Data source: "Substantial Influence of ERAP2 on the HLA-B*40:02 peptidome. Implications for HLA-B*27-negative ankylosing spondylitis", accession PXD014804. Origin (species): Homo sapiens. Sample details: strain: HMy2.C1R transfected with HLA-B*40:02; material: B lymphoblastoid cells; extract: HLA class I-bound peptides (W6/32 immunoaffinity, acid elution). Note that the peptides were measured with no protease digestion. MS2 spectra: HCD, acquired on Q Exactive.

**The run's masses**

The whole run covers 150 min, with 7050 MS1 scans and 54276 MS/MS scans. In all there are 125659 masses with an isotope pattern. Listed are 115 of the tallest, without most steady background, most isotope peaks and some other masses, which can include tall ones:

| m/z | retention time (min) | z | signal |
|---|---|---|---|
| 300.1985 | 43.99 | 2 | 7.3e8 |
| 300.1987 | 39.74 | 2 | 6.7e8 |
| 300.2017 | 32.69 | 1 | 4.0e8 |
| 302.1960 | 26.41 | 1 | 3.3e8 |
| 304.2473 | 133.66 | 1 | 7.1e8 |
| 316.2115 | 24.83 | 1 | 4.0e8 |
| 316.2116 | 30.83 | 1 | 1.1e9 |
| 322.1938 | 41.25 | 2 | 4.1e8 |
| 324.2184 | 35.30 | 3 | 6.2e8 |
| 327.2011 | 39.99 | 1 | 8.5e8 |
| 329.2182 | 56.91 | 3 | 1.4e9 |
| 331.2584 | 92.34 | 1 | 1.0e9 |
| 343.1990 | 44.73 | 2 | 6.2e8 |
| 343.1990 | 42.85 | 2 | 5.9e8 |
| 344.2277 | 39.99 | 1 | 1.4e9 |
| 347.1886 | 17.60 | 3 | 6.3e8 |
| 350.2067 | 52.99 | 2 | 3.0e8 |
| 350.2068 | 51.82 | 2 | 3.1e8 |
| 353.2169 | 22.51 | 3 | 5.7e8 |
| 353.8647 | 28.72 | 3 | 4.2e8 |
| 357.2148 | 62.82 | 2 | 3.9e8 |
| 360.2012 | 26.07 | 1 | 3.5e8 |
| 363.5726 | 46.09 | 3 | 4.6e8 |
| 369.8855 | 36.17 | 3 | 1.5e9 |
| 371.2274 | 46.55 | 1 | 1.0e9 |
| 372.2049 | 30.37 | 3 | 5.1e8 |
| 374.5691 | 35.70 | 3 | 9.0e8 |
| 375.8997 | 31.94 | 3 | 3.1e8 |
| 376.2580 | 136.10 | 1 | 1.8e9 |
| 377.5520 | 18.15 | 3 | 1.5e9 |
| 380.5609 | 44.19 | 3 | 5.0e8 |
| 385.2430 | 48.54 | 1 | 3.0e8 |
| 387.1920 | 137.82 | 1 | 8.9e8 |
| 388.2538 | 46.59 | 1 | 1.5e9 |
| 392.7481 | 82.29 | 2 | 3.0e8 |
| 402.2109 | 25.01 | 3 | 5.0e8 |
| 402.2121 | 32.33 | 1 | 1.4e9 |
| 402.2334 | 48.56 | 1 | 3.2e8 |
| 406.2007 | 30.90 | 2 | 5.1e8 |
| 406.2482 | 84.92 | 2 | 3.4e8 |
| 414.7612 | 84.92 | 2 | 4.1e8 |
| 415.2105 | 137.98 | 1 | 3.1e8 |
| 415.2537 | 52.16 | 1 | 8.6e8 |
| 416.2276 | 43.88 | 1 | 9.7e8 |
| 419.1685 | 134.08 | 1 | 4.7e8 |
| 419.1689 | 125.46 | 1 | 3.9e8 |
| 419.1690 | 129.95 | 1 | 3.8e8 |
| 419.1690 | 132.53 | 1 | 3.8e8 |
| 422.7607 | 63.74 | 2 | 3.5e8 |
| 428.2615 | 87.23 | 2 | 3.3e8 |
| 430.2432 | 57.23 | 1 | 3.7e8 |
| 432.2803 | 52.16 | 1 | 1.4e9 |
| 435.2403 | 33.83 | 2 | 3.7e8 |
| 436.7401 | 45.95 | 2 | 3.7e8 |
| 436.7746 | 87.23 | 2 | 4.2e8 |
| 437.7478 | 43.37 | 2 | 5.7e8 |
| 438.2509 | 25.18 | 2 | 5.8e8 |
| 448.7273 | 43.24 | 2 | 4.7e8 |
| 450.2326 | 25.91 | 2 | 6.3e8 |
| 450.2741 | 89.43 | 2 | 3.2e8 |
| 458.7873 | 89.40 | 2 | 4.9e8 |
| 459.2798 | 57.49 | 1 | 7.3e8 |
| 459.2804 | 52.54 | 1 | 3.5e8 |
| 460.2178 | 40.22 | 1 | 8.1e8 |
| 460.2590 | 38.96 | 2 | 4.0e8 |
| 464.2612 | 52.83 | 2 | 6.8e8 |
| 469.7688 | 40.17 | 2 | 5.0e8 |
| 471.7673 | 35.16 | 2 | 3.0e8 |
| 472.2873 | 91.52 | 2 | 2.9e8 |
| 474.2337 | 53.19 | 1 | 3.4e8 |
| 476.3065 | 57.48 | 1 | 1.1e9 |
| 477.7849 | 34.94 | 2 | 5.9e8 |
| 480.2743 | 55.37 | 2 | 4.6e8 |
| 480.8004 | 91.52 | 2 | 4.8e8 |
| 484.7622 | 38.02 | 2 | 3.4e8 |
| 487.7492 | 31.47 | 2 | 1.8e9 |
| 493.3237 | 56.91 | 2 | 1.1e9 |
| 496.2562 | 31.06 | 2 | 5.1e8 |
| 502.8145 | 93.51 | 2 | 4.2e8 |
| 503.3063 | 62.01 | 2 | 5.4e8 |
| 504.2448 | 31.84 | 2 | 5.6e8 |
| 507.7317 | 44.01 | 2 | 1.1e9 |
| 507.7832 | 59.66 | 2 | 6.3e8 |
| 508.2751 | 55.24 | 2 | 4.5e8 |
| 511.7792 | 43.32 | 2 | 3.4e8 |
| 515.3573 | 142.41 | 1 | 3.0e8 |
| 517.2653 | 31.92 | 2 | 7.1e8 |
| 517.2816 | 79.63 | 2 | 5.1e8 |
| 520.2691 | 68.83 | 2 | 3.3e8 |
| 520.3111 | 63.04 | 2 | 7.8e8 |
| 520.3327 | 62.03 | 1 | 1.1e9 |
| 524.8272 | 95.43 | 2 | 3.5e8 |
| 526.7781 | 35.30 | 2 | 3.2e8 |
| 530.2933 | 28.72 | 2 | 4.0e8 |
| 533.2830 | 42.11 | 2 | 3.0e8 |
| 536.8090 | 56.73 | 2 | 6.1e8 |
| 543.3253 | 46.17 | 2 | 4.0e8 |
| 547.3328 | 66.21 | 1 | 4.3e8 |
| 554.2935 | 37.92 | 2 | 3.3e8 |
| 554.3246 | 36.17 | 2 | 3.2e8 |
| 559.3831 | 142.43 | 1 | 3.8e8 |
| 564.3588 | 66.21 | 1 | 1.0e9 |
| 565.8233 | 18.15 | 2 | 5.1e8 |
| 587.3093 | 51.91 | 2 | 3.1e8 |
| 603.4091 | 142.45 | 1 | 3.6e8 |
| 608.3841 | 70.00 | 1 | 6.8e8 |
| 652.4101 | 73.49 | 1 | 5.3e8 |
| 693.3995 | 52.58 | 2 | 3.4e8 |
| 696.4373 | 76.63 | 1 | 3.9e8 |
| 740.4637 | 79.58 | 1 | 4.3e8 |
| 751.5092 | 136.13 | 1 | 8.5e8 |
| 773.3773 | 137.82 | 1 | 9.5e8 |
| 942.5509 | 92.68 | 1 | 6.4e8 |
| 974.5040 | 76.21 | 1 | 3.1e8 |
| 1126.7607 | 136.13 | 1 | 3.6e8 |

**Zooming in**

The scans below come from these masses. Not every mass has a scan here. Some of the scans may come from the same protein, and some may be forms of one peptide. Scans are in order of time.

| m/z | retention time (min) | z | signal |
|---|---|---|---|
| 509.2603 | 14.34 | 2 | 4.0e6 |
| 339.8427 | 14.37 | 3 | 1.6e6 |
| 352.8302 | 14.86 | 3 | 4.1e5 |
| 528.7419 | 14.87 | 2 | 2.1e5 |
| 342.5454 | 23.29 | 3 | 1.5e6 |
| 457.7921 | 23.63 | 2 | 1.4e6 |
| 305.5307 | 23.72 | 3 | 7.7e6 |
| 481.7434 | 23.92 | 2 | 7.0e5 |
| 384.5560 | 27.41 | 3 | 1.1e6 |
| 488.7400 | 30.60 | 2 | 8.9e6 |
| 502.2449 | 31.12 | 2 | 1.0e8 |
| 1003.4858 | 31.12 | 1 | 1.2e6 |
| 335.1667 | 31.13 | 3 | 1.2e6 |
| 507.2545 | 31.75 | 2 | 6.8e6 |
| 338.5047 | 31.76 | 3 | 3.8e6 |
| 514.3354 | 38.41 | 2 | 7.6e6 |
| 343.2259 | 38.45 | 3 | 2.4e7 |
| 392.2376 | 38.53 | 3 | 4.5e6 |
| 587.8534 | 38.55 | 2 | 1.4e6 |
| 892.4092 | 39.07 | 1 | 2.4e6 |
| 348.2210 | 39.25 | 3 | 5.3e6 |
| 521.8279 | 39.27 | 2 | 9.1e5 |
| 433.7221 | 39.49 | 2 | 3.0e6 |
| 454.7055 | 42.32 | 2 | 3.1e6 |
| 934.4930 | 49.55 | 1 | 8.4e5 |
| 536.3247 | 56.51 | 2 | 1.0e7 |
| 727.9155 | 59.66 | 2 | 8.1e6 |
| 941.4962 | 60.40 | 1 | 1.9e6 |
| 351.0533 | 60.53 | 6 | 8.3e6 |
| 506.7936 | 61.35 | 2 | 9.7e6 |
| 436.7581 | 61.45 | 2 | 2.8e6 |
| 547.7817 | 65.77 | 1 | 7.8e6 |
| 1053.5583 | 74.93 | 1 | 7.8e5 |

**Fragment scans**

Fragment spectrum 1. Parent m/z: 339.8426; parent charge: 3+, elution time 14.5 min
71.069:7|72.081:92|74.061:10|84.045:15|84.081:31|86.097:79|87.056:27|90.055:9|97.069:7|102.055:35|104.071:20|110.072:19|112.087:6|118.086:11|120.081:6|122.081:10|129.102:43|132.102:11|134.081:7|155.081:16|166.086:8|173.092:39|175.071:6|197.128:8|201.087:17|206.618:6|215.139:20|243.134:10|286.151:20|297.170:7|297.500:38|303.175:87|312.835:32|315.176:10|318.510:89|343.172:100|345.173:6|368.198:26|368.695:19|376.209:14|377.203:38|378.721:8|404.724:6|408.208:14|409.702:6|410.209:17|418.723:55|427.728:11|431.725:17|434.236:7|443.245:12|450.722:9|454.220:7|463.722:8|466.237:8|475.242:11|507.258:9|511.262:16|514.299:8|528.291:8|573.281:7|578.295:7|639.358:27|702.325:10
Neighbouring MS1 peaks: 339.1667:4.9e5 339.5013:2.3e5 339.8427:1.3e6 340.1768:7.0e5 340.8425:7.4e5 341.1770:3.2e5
Ions assigned: 72.08 imm(V), 84.05 imm(E-H2O), 84.08 imm(K-NH3), 87.06 imm(N), 102.06 imm(E), 112.09 imm(R-NH3), 118.09 y1, 286.15 b2, 315.18 a3, 318.51 precursor-CH4SO+++, 343.17 b3, 368.20 b7-H2O++, 377.20 b7++, 450.72 b8++, 507.26 y4, 511.26 b5, 514.30 y5-CH4SO, 578.30 y5, 639.36 b6
Likeliest peptide: REGPAKNM[+15.9949]V [secure, 99%]
From: Charged multivesicular body protein 5 (CHMP5, Q9NZZ3)

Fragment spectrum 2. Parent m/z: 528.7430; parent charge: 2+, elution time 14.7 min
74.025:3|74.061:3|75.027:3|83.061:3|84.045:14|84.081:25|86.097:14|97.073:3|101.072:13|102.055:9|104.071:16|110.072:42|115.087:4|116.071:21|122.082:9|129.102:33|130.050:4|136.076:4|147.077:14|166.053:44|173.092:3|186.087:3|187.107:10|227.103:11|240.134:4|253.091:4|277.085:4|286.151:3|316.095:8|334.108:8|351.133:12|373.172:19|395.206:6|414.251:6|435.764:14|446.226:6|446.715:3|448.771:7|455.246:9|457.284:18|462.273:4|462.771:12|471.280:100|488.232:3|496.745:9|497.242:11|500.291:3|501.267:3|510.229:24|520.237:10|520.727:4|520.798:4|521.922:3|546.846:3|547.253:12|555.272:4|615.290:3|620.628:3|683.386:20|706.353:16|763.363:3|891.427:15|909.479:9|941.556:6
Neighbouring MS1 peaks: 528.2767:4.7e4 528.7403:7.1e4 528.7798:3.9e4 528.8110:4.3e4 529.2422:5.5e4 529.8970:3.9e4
Ions assigned: 84.05 imm(E-H2O), 84.08 imm(K-NH3), 101.07 imm(Q), 102.06 imm(E), 110.07 imm(H), 166.05 y1, 240.13 b2-H2O, 277.09 y2-NH3, 334.11 y3-NH3, 351.13 y3, 395.21 b3, 446.23 b8++, 496.75 precursor-CH4SO++, 510.23 b4, 520.24 precursor-NH3++, 547.25 y5, 706.35 b6, 763.36 b7, 891.43 b8
Likeliest peptide: KEHDPVGQM[+15.9949] [secure, 99%]
From: Exportin-2 (CSE1L, P55060)

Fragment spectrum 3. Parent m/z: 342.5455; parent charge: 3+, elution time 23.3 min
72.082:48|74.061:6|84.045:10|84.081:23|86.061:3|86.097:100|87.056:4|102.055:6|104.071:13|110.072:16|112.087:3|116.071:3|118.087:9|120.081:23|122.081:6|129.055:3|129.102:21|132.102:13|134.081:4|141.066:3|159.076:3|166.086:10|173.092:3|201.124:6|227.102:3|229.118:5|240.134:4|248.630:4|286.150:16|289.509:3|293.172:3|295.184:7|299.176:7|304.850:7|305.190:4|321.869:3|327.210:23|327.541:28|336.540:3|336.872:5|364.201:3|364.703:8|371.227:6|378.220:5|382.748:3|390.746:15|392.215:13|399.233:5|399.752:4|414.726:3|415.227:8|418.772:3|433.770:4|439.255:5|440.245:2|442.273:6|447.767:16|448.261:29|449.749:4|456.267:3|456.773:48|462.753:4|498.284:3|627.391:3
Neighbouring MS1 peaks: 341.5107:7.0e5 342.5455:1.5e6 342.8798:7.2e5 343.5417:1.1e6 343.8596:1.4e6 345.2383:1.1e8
Ions assigned: 84.05 imm(E-H2O), 84.08 imm(K-NH3), 86.10 imm(L/I), 87.06 imm(N), 102.06 imm(E), 112.09 imm(R-NH3), 132.10 y1, 229.12 y2-NH3, 240.13 b4-NH3++, 286.15 b2, 336.54 precursor-H2O+++, 336.87 precursor-NH3+++, 390.75 b6++, 399.23 b3, 439.26 b7-NH3++, 447.77 b7++, 627.39 y5
Likeliest peptide: RELPRKNL [probable, 95%]
From: Clustered mitochondria protein homolog (CLUH, O75153)

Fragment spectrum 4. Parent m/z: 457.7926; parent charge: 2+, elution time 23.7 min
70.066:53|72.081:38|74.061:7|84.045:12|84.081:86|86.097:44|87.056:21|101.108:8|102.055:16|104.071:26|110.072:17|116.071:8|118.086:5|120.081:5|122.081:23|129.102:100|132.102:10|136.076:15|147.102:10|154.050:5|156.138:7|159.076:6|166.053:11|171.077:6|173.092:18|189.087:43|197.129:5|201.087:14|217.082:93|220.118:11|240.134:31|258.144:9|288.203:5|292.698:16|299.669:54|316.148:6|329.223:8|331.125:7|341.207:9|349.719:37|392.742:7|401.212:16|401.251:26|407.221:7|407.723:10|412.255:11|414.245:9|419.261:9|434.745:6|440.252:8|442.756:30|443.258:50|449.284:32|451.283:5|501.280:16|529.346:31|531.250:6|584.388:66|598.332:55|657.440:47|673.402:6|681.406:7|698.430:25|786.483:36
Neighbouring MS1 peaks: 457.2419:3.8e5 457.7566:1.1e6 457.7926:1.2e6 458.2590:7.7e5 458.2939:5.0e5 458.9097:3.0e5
Ions assigned: 84.05 imm(E-H2O), 84.08 imm(K-NH3), 86.10 imm(L/I), 101.11 a1, 102.06 imm(E), 132.10 y1, 240.13 b2-H2O, 258.14 b2, 288.20 y2, 329.22 y6++, 443.26 b4, 449.28 precursor-NH3++, 529.35 y5, 657.44 y6, 786.48 y7
Likeliest peptide: KEKGAIRL [secure, 98%]
From: Ran-specific GTPase-activating protein (RANBP1, P43487)

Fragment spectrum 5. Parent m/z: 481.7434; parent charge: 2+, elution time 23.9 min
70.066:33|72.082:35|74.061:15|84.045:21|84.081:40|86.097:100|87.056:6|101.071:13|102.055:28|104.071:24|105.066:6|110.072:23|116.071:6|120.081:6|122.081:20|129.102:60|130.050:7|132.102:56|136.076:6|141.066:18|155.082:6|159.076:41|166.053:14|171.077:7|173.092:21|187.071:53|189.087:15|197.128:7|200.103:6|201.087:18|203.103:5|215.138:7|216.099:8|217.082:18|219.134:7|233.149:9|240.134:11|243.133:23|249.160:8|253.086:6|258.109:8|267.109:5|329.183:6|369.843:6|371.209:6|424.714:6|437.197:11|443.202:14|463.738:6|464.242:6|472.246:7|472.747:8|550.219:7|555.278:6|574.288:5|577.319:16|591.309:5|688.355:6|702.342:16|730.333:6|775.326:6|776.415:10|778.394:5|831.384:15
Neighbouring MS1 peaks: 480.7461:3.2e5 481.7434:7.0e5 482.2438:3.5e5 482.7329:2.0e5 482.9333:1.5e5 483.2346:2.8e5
Ions assigned: 74.06 imm(T), 84.05 imm(E-H2O), 84.08 imm(K-NH3), 86.10 imm(L/I), 101.07 imm(Q), 102.06 imm(E), 132.10 y1, 240.13 b2-H2O, 243.13 y2-H2O, 329.18 b3, 574.29 b6, 702.34 b7, 831.38 b8
Likeliest peptide: KEASTGQEL [probable, 85%]
From: Zinc finger protein 561 (ZNF561, Q8N587)
Likely co-fragmented peptide: GEAQSKETL (2+), giving 187.07 b2, 233.15 y2, 258.11 b3, 577.32 y5, 730.33 b7, 776.42 y7

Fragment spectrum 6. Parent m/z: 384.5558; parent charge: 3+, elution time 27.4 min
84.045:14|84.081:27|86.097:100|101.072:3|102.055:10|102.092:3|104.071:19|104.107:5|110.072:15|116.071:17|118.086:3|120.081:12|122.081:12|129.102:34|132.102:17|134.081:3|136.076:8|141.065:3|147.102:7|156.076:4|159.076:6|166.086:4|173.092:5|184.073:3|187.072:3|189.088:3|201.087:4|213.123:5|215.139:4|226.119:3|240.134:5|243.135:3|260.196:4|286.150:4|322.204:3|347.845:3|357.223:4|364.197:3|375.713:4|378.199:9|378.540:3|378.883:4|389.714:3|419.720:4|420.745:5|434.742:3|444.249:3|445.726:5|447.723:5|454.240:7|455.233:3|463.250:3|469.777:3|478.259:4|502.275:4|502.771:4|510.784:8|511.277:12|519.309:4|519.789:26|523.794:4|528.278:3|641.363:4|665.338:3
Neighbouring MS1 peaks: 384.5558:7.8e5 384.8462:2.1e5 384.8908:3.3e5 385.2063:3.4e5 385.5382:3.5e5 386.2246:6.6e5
Ions assigned: 84.05 imm(E-H2O), 84.08 imm(K-NH3), 86.10 imm(L/I), 102.06 imm(E), 110.07 imm(H), 132.10 y1, 215.14 a2, 243.14 b2, 260.20 y2, 378.88 precursor-NH3+++, 389.71 b6++, 502.28 b8-NH3++, 510.78 b8++, 511.28 y8-NH3++, 519.79 y8++, 528.28 int(ERIE), 641.36 b5
Likeliest peptide: IERIEHNKL [secure, 99%]
From: Mis18-binding protein 1 (MIS18BP1, Q6P0N0)

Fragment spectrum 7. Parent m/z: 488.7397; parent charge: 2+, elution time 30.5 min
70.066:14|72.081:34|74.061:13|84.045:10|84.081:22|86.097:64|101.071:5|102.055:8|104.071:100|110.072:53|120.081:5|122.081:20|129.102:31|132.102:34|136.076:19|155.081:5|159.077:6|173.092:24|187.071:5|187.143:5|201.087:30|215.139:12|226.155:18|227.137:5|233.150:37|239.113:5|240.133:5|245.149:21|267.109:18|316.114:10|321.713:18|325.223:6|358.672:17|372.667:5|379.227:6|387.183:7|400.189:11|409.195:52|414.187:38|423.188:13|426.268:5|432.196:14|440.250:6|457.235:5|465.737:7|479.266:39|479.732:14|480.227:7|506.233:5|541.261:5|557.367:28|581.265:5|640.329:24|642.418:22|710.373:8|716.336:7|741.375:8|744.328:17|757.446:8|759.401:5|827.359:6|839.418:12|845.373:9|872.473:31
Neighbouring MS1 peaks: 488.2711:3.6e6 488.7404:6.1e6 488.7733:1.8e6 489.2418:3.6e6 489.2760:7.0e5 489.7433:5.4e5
Ions assigned: 74.06 imm(T), 84.05 imm(E-H2O), 84.08 imm(K-NH3), 86.10 imm(L/I), 102.06 imm(E), 110.07 imm(H), 132.10 y1, 136.08 imm(Y), 215.14 y2-H2O, 233.15 y2, 239.11 a2, 267.11 b2, 372.67 b6++, 414.19 b7-H2O++, 423.19 b7++, 479.73 precursor-H2O++, 480.23 precursor-NH3++, 506.23 b4-H2O, 581.27 b5, 710.37 y6, 716.34 a6, 744.33 b6, 827.36 b7-H2O, 839.42 y7, 845.37 b7
Likeliest peptide: HEKEGYTI [secure, 99%]
From: Clustered mitochondria protein homolog (CLUH, O75153)

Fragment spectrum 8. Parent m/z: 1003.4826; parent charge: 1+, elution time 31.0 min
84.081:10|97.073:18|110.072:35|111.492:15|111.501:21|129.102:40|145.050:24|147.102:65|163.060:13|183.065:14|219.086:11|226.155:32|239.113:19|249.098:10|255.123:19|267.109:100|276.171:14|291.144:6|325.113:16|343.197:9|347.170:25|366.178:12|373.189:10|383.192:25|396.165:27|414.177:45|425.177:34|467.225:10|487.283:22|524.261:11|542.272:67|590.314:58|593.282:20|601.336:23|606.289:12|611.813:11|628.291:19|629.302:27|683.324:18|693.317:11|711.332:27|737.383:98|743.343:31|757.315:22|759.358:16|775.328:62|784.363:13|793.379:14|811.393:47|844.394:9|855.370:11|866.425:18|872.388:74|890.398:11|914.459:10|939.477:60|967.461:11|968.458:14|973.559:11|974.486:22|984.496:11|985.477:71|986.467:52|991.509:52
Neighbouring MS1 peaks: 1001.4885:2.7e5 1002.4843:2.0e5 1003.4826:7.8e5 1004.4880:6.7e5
Ions assigned: 84.08 imm(K-NH3), 110.07 imm(H), 239.11 a2, 267.11 b2, 276.17 int(FK), 414.18 b3, 524.26 b4-H2O, 542.27 b4, 590.31 y5, 629.30 b5, 737.38 y6, 743.34 b6, 844.39 a7, 855.37 b7-NH3, 866.43 y7, 872.39 b7, 985.48 precursor-H2O
Likeliest peptide: HEFKSNEL [secure, 99%]
From: Exportin-2 (CSE1L, P55060)

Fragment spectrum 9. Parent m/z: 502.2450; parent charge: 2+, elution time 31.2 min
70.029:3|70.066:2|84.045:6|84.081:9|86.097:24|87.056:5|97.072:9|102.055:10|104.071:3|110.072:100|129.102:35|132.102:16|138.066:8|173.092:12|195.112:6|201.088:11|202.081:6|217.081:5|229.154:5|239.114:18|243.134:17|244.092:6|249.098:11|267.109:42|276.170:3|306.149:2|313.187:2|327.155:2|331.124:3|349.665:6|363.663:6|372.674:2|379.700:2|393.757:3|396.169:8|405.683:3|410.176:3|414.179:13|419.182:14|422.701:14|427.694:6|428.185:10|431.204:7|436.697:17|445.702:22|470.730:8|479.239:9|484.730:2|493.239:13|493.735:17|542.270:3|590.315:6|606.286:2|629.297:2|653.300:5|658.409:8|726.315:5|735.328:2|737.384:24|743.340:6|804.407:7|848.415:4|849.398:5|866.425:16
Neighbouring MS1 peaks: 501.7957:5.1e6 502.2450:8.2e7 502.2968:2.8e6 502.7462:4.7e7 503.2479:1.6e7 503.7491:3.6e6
The same neutral mass as scan 8, at another charge and at about the same time. Recurring here: that scan's b2, b3, b4, b5, b6, y5, y6 and y7.
Ions assigned: 84.05 imm(E-H2O), 84.08 imm(K-NH3), 86.10 imm(L/I), 87.06 imm(N), 102.06 imm(E), 110.07 imm(H), 132.10 y1, 202.08 int(SN), 239.11 a2, 243.13 y2-H2O, 244.09 int(NE), 249.10 b2-H2O, 267.11 b2, 276.17 int(FK), 306.15 b5-H2O++, 331.12 int(SNE), 363.66 b6-NH3++, 396.17 b3-H2O, 414.18 b3, 427.69 b7-H2O++, 428.19 b7-NH3++, 436.70 b7++, 493.24 precursor-H2O++, 493.74 precursor-NH3++, 542.27 b4, 590.32 y5, 629.30 b5, 726.32 b6-NH3, 737.38 y6, 743.34 b6, 848.42 y7-H2O, 849.40 y7-NH3, 866.43 y7
Likeliest peptide: HEFKSNEL [secure, 99%]
From: Exportin-2 (CSE1L, P55060)

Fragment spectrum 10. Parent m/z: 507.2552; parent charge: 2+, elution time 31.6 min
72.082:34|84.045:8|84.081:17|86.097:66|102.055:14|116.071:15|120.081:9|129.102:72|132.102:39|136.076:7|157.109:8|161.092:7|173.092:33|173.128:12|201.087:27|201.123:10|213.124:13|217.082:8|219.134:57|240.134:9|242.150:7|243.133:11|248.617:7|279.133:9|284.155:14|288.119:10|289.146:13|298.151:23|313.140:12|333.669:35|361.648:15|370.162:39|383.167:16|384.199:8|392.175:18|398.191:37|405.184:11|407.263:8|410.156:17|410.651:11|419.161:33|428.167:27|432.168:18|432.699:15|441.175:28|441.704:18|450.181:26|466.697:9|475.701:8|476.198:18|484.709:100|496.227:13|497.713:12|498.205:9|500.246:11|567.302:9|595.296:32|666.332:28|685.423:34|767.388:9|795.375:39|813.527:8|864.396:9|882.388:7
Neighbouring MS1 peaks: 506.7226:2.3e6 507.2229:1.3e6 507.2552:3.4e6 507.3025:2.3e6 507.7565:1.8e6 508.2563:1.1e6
Ions assigned: 72.08 imm(V), 84.05 imm(E-H2O), 86.10 imm(L/I), 102.06 imm(E), 132.10 y1, 201.12 y2-H2O, 219.13 y2, 248.62 b4++, 288.12 int(AES), 289.15 b5-H2O++, 298.15 b5++, 333.67 b6++, 398.19 b7++, 432.70 b8-H2O++, 441.70 b8++, 496.23 b4, 567.30 a5, 595.30 b5, 666.33 b6, 795.38 b7, 864.40 b8-H2O
Likeliest peptide: RDHSVAESL [secure, 99%]
From: Delta(3,5)-Delta(2,4)-dienoyl-CoA isomerase, mitochondrial (ECH1, Q13011)

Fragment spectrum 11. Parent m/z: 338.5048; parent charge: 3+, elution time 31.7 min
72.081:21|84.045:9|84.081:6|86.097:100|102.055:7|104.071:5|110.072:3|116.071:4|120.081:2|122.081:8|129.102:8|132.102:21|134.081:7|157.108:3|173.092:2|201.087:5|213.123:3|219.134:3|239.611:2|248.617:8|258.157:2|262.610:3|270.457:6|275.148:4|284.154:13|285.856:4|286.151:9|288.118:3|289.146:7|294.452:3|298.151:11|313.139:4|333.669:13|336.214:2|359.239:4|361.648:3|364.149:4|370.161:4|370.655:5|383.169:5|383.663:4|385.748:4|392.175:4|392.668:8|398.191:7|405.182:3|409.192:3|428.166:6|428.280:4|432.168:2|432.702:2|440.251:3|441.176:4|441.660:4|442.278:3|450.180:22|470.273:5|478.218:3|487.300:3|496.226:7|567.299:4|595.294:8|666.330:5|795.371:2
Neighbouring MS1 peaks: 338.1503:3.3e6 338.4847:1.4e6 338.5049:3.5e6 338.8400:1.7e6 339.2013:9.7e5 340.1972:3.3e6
Same neutral mass as scan 10, in a different charge state and at about the same time. Recurring here: scan 10's b5, b5++, b6, b6++, b7, b7++, y1 and y2.
Ions assigned: 72.08 imm(V), 84.05 imm(E-H2O), 86.10 imm(L/I), 102.06 imm(E), 110.07 imm(H), 132.10 y1, 173.09 int(AE-CO), 201.09 int(AE), 219.13 y2, 239.61 b4-H2O++, 248.62 b4++, 288.12 int(AES), 289.15 b5-H2O++, 298.15 b5++, 333.67 b6++, 398.19 b7++, 409.19 b3, 432.70 b8-H2O++, 478.22 b4-H2O, 496.23 b4, 567.30 a5, 595.29 b5, 666.33 b6, 795.37 b7
Likeliest peptide: RDHSVAESL [secure, 99%]
From: Delta(3,5)-Delta(2,4)-dienoyl-CoA isomerase, mitochondrial (ECH1, Q13011)

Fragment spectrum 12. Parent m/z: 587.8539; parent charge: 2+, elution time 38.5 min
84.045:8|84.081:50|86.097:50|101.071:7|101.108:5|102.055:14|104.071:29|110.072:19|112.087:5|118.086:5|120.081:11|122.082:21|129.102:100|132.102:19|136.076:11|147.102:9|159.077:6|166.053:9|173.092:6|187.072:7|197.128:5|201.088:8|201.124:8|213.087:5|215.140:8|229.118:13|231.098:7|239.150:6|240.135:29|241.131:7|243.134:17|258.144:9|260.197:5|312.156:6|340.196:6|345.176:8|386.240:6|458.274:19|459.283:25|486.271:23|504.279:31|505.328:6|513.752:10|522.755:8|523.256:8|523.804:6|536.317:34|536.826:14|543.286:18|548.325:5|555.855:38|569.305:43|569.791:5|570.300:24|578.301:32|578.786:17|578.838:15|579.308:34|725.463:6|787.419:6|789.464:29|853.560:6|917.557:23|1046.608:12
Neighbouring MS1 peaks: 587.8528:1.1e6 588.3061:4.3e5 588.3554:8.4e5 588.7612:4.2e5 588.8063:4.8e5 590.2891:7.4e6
Compared with scan 4, this peptide measures about 260.12 Da heavier. Recurring here: scan 4's b2. Shifted by that mass, divided by the ion's charge: that scan's y2 to 548.33 (y4 here), y5 to 789.46 (y7 here), y6 to 917.56 (y8 here), y6++ to 459.28 (y8++ here), y7 to 1046.61 (y9 here).
Ions assigned: 84.05 imm(E-H2O), 84.08 imm(K-NH3), 86.10 imm(L/I), 101.11 a1, 102.06 imm(E), 112.09 imm(R-NH3), 166.05 y1, 215.14 y2-CH4SO, 240.14 b2-H2O, 258.14 b2, 386.24 b3, 459.28 y8++, 505.33 b9++, 523.80 y9++, 548.33 y4, 555.86 precursor-CH4SO++, 725.46 y7-CH4SO, 789.46 y7, 853.56 y8-CH4SO, 917.56 y8, 1046.61 y9
Likeliest peptide: KEKGAIRLLM[+15.9949] [secure, 99%]
From: Ran-specific GTPase-activating protein (RANBP1, P43487)

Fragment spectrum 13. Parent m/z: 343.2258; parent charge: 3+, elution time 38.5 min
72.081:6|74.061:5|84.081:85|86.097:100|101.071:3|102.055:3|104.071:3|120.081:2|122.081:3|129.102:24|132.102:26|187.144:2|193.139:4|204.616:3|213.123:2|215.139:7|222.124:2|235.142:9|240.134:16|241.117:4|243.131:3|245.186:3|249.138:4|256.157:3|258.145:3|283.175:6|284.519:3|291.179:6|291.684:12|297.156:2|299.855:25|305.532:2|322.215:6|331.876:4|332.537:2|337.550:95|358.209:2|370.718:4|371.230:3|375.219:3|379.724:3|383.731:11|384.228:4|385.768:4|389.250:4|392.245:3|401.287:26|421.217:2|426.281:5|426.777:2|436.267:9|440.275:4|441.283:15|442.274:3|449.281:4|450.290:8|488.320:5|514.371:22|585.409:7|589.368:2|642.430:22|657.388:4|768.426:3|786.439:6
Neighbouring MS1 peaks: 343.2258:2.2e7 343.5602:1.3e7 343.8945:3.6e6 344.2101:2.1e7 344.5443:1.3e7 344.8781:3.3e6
Compared with scan 4, this peptide measures about 113.08 Da heavier. Recurring here: scan 4's b2 and y1. Moved by the same mass, divided by the ion's charge: scan 4's y2 to 401.29 (y3 here), y5 to 642.43 (y6 here), y6++ to 385.77 (y7++ here).
Ions assigned: 84.08 imm(K-NH3), 86.10 imm(L/I), 102.06 imm(E), 132.10 y1, 240.13 b2-H2O, 241.12 b2-NH3, 245.19 y2, 249.14 b5-NH3++, 258.15 b2, 337.55 precursor-NH3+++, 383.73 b7-NH3++, 385.77 y7++, 392.25 b7++, 401.29 y3, 440.28 b8-NH3++, 441.28 y8-H2O++, 450.29 y8++, 514.37 y4, 585.41 y5, 642.43 y6
Likeliest peptide: KEKGAIRLL [secure, 99%]
From: Ran-specific GTPase-activating protein (RANBP1, P43487)

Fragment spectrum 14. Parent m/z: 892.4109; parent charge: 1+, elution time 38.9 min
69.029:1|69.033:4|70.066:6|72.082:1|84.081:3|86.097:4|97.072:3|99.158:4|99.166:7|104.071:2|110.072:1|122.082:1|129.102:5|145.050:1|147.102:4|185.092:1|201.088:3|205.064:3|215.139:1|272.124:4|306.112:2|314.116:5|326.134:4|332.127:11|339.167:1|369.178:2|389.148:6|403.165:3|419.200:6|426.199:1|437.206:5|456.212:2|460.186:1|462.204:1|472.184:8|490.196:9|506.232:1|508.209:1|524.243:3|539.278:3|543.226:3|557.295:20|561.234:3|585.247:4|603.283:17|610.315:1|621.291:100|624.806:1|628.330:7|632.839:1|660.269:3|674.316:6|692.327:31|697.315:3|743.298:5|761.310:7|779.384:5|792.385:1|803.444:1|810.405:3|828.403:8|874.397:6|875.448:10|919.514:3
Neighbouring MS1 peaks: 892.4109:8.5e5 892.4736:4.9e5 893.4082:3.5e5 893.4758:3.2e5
Ions assigned: 70.07 imm(P), 86.10 imm(L/I), 185.09 int(PS), 201.09 b2, 205.06 int(M[+15.9949]G), 215.14 y2-H2O, 272.12 b3, 306.11 int(M[+15.9949]GT), 314.12 int(PSM[+15.9949]-H2O), 332.13 int(PSM[+15.9949]), 369.18 b4, 389.15 int(PSM[+15.9949]G), 403.17 int(APSM[+15.9949]), 419.20 y4-H2O, 437.21 y4, 456.21 b5, 490.20 int(PSM[+15.9949]GT), 506.23 y5-H2O, 524.24 y5, 557.30 y6-CH4SO, 603.28 y6-H2O, 621.29 y6, 628.33 y7-CH4SO, 660.27 b7, 674.32 y7-H2O, 692.33 y7, 697.32 b8-CH4SO, 743.30 b8-H2O, 761.31 b8, 874.40 precursor-H2O
Likeliest peptide: AEAPSM[+15.9949]GTL [secure, 99%]
From: Solute carrier family 12 member 4 (SLC12A4, Q9UP95)

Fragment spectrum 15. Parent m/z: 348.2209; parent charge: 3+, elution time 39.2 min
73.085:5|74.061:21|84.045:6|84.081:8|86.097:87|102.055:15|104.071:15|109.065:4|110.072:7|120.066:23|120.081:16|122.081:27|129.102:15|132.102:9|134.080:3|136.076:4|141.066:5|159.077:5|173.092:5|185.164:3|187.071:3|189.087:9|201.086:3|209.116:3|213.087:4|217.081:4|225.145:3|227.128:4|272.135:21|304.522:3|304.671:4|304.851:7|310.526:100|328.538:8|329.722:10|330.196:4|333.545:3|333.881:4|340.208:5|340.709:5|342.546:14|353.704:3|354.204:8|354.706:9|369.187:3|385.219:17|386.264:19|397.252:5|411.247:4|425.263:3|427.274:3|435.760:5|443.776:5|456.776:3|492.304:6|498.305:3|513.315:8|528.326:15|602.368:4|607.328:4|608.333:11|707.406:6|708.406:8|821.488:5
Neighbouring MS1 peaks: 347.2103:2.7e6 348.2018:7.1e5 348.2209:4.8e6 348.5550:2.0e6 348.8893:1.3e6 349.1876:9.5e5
Ions assigned: 74.06 imm(T), 86.10 imm(L/I), 132.10 y1, 272.14 b2, 329.72 y5++, 342.55 precursor-NH3+++, 385.22 b3, 386.26 y6++, 427.27 y3-NH3, 443.78 y7++, 498.31 b4, 528.33 y4-NH3
Likeliest peptide: RDLLTRRL [secure, 99%]
From: Delta(3,5)-Delta(2,4)-dienoyl-CoA isomerase, mitochondrial (ECH1, Q13011)

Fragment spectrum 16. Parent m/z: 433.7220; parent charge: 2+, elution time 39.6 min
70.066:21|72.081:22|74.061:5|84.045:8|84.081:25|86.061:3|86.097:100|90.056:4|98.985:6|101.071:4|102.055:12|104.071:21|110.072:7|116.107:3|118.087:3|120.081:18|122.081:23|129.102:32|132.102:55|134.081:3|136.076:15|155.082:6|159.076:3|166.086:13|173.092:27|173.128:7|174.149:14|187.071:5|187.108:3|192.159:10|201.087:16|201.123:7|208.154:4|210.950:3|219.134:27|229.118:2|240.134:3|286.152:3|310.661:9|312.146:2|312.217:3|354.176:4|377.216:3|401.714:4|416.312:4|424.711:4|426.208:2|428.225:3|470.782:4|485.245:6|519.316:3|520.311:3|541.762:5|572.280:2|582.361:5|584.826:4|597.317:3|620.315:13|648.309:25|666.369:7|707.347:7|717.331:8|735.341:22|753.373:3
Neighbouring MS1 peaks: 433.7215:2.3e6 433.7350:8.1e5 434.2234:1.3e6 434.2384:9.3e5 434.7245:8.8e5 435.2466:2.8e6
Ions assigned: 84.05 imm(E-H2O), 86.10 imm(L/I), 102.06 imm(E), 132.10 y1, 136.08 imm(Y), 173.09 a2, 201.09 b2, 201.12 y2-H2O, 219.13 y2, 286.15 int(ER), 428.23 b4, 485.25 b5, 620.32 a6, 648.31 b6, 707.35 a7, 717.33 b7-H2O, 735.34 b7
Likeliest peptide: AERAGYSL [secure, 99%]
From: RNA polymerase II-associated protein 1 (RPAP1, Q9BWH6)

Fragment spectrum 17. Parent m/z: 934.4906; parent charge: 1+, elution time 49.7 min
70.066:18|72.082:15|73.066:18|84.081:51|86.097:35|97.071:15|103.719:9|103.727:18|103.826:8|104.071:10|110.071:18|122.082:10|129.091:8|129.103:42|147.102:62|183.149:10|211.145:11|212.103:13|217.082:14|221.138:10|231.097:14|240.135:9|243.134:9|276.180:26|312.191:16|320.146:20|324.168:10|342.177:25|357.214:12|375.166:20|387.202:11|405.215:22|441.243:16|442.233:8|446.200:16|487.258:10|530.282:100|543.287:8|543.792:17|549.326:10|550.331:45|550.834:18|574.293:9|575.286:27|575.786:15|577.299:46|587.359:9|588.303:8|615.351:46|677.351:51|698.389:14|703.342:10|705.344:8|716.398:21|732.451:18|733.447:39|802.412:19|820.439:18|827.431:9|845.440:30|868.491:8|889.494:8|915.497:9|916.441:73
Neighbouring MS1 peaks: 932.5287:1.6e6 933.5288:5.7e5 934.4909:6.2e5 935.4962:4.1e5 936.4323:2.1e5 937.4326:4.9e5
Ions assigned: 70.07 imm(P), 84.08 imm(K-NH3), 86.10 imm(L/I), 312.19 int(PIT), 320.15 y3, 405.22 b3, 487.26 int(EFPI), 530.28 y5, 587.36 a5, 615.35 b5, 677.35 y6, 698.39 b6-H2O, 716.40 b6, 827.43 b7-H2O, 845.44 b7
Likeliest peptide: KEFPITEA [secure, 99%]
From: Mis18-binding protein 1 (MIS18BP1, Q6P0N0)

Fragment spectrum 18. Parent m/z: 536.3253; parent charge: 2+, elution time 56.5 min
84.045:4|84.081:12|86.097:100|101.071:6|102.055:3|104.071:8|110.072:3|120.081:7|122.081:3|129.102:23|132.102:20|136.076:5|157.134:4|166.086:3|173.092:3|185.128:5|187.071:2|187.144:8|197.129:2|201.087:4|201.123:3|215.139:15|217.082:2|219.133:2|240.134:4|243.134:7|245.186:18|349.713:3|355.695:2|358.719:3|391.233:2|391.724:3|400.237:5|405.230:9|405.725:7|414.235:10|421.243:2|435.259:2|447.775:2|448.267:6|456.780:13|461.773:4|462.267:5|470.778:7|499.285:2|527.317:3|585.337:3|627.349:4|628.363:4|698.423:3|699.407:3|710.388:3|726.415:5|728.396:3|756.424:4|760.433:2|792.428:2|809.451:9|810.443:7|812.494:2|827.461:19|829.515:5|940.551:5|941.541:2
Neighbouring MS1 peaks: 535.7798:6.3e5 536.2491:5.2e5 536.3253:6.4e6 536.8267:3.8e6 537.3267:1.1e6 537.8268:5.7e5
Ions assigned: 84.05 imm(E-H2O), 84.08 imm(K-NH3), 86.10 imm(L/I), 101.07 imm(Q), 102.06 imm(E), 132.10 y1, 201.12 int(VT), 215.14 a2, 243.13 b2, 245.19 y2, 405.23 b7-H2O++, 405.73 b7-NH3++, 414.24 b7++, 461.77 b8-H2O++, 462.27 b8-NH3++, 470.78 b8++, 499.29 b4, 527.32 precursor-H2O++, 627.35 b5, 698.42 a6, 726.42 b6, 809.45 b7-H2O, 810.44 b7-NH3, 812.49 y7-NH3, 827.46 b7, 829.52 y7, 940.55 b8
Likeliest peptide: LEKQQVTIL [secure, 99%]
From: Syntaxin-4 (STX4, Q12846)

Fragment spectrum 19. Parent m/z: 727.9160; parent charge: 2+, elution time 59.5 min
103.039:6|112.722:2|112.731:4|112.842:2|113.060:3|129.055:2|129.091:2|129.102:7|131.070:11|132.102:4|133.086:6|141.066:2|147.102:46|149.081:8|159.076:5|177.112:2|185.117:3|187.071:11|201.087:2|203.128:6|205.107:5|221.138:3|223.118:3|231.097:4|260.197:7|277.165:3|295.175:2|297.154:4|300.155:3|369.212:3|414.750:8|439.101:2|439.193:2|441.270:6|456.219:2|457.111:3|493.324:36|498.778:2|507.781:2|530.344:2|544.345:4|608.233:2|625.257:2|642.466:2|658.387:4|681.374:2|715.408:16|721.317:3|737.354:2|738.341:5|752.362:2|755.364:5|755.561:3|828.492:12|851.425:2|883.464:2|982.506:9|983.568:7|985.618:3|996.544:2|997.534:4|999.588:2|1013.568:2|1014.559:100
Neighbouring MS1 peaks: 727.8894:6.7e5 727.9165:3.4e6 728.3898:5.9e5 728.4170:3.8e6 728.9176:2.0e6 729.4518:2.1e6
Ions assigned: no assignments
Likeliest peptide: no confident match

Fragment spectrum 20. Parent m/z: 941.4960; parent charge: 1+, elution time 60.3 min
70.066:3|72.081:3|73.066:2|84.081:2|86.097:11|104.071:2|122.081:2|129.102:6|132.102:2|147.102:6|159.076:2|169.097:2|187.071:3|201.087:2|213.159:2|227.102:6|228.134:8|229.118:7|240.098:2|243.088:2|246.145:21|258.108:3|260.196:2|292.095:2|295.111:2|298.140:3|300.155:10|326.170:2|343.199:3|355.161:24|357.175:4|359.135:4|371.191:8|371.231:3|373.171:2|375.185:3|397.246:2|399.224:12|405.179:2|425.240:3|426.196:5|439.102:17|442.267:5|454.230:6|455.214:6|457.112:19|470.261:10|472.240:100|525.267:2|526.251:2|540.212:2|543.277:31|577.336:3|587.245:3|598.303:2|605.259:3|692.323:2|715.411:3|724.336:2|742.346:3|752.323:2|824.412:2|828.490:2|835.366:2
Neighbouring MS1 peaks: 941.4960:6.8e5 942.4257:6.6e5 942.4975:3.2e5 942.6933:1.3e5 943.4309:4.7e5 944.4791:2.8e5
Ions assigned: 70.07 imm(P), 72.08 imm(V), 86.10 imm(L/I), 159.08 a2, 169.10 int(AP), 187.07 b2, 213.16 int(LV), 227.10 int(PE), 228.13 y2-H2O, 229.12 int(DL), 240.10 int(EQ-H2O), 246.15 y2, 258.11 int(EQ), 298.14 int(APE), 300.16 b3, 355.16 int(PEQ), 357.18 y3-H2O, 371.23 a4, 375.19 y3, 399.22 b4, 426.20 int(APEQ), 442.27 a5, 454.23 y4-H2O, 455.21 y4-NH3, 470.26 b5, 472.24 y4, 525.27 y5-H2O, 526.25 y5-NH3, 543.28 y5, 824.41 b8
Likeliest peptide: ADLVAPEQV [secure, 99%]
From: Cyclin-G-associated kinase (GAK, O14976)

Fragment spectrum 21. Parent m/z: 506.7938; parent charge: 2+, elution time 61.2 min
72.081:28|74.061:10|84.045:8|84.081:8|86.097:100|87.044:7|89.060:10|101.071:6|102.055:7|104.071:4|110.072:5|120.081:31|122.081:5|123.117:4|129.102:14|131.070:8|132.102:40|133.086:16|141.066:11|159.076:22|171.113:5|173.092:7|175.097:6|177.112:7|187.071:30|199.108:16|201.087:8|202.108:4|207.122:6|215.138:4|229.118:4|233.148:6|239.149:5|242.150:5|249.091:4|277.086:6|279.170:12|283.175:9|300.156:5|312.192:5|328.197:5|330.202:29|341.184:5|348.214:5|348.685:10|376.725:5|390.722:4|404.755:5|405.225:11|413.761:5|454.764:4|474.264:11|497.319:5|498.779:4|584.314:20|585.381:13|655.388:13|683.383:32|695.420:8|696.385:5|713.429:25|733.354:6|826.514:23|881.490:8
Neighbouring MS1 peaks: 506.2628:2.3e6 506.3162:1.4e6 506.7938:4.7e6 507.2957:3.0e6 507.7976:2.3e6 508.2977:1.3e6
Ions assigned: 72.08 imm(V), 74.06 imm(T), 84.05 imm(E-H2O), 86.10 imm(L/I), 101.07 imm(Q), 102.06 imm(E), 132.10 y1, 159.08 a2, 171.11 int(PT-CO), 187.07 b2, 199.11 int(PT), 215.14 y2-H2O, 233.15 y2, 242.15 int(LQ), 300.16 b3, 312.19 y3-H2O, 330.20 y3, 348.21 y6-H2O++, 390.72 b7++, 404.76 y7-H2O++, 413.76 y7++, 497.32 int(LQRV), 584.31 b5, 655.39 a6, 683.38 b6, 695.42 y6-H2O, 713.43 y6, 826.51 y7, 881.49 b8
Likeliest peptide: GELQRVPTL [secure, 99%]
From: RNA polymerase II-associated protein 1 (RPAP1, Q9BWH6)

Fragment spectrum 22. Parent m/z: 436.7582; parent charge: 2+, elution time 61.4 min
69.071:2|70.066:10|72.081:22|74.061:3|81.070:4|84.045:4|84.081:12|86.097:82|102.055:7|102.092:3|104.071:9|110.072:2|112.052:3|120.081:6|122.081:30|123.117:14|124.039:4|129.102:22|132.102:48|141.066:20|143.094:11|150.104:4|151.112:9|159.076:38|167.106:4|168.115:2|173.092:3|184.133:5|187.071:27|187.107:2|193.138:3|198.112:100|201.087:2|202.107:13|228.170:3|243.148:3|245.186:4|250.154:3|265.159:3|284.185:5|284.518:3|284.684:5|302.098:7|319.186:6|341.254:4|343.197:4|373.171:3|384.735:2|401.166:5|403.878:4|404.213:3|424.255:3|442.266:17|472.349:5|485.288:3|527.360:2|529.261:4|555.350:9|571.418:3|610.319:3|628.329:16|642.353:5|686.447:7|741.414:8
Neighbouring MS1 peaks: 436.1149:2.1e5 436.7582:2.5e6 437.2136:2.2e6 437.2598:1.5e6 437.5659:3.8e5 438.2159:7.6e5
Ions assigned: 72.08 imm(V), 84.05 imm(E-H2O), 84.08 imm(K-NH3), 86.10 imm(L/I), 102.06 imm(E), 132.10 y1, 159.08 a2, 187.07 b2, 228.17 int(VK), 245.19 y2, 302.10 b3, 341.25 int(KVI), 343.20 int(DVK), 373.17 a4, 401.17 b4, 442.27 int(DVKV), 472.35 y4, 529.26 b5, 571.42 y5, 610.32 b6-H2O, 628.33 b6, 686.45 y6, 741.41 b7
Likeliest peptide: GEDVKVIL [secure, 99%]
From: Lamin-B1 (LMNB1, P20700)

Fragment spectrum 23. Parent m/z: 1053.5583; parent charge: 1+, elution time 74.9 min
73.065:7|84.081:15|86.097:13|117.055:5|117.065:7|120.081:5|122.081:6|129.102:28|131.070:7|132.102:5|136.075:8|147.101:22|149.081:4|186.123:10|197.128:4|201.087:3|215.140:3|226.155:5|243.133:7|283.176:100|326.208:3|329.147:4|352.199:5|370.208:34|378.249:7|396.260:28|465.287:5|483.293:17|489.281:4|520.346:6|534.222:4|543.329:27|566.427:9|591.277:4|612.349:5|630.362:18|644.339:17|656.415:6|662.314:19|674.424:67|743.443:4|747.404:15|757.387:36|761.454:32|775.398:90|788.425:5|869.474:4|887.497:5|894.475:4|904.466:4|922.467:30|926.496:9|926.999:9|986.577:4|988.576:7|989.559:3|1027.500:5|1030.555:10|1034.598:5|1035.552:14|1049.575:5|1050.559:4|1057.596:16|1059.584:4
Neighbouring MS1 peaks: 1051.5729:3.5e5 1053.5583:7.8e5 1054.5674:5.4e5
Ions assigned: 84.08 imm(K-NH3), 86.10 imm(L/I), 120.08 imm(F), 132.10 y1, 136.08 imm(Y), 283.18 int(PGK), 370.21 int(SPGK), 396.26 int(PGKI), 520.35 y4, 534.22 b5, 543.33 int(PGKIF), 662.31 b6, 674.42 y6, 743.44 y7-H2O, 747.40 a7, 757.39 b7-H2O, 761.45 y7, 775.40 b7, 894.48 a8, 922.47 b8, 1035.55 precursor-H2O
Likeliest peptide: YESPGKIFL [secure, 99%]
From: Mis18-binding protein 1 (MIS18BP1, Q6P0N0)

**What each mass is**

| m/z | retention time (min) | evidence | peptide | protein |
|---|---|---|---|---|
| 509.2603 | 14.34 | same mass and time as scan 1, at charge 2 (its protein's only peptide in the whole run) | REGPAKNM[+15.9949]V | CHMP5 (rests on one peptide) |
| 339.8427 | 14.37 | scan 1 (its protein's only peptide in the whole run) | REGPAKNM[+15.9949]V | CHMP5 (rests on one peptide) |
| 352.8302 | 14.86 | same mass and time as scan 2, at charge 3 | KEHDPVGQM[+15.9949] | CSE1L |
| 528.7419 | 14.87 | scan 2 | KEHDPVGQM[+15.9949] | CSE1L |
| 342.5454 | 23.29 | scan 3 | RELPRKNL | CLUH |
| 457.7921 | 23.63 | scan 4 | KEKGAIRL | RANBP1 |
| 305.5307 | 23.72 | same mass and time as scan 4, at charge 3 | KEKGAIRL | RANBP1 |
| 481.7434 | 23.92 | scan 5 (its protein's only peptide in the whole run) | KEASTGQEL | ZNF561 (rests on one peptide) |
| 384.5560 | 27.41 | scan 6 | IERIEHNKL | MIS18BP1 |
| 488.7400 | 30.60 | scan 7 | HEKEGYTI | CLUH |
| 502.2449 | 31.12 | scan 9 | HEFKSNEL | CSE1L |
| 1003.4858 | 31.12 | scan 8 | HEFKSNEL | CSE1L |
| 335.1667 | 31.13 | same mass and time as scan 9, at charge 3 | HEFKSNEL | CSE1L |
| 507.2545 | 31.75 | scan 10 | RDHSVAESL | ECH1 |
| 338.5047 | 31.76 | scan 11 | RDHSVAESL | ECH1 |
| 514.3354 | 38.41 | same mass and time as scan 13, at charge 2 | KEKGAIRLL | RANBP1 |
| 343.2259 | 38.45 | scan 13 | KEKGAIRLL | RANBP1 |
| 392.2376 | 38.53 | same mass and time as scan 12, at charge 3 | KEKGAIRLLM[+15.9949] | RANBP1 |
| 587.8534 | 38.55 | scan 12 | KEKGAIRLLM[+15.9949] | RANBP1 |
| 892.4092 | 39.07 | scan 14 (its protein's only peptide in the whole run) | AEAPSM[+15.9949]GTL | SLC12A4 (rests on one peptide) |
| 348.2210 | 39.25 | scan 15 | RDLLTRRL | ECH1 |
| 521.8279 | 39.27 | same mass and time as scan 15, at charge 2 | RDLLTRRL | ECH1 |
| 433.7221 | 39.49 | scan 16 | AERAGYSL | RPAP1 |
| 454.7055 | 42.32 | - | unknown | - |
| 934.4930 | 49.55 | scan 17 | KEFPITEA | MIS18BP1 |
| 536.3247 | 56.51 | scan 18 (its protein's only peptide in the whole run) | LEKQQVTIL | STX4 (rests on one peptide) |
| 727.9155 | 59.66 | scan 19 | unknown | - |
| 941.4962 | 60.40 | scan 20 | ADLVAPEQV | GAK |
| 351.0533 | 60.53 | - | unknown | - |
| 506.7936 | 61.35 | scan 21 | GELQRVPTL | RPAP1 |
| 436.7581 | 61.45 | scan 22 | GEDVKVIL | LMNB1 |
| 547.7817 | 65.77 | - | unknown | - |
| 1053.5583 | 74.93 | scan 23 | YESPGKIFL | MIS18BP1 |

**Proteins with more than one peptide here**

- Scans 2, 8 and 9: 2 peptides of Exportin-2 (CSE1L, P55060). These scans cover residues 162-169 and 912-920 of its 971 residues.
- Scans 3 and 7: 2 peptides of Clustered mitochondria protein homolog (CLUH, O75153). These scans cover residues 365-372 and 1168-1175 of its 1309 residues.
- Scans 4, 12 and 13: 3 peptides of Ran-specific GTPase-activating protein (RANBP1, P43487). These scans cover residues 81-90 of its 201 residues.
- Scans 6, 17 and 23: 3 peptides of Mis18-binding protein 1 (MIS18BP1, Q6P0N0). These scans cover residues 108-116, 419-427 and 850-857 of its 1132 residues.
- Scans 10, 11 and 15: 2 peptides of Delta(3,5)-Delta(2,4)-dienoyl-CoA isomerase, mitochondrial (ECH1, Q13011). These scans cover residues 12-19 and 283-291 of its 328 residues.
- Scans 16 and 21: 2 peptides of RNA polymerase II-associated protein 1 (RPAP1, Q9BWH6). These scans cover residues 385-392 and 1079-1087 of its 1393 residues.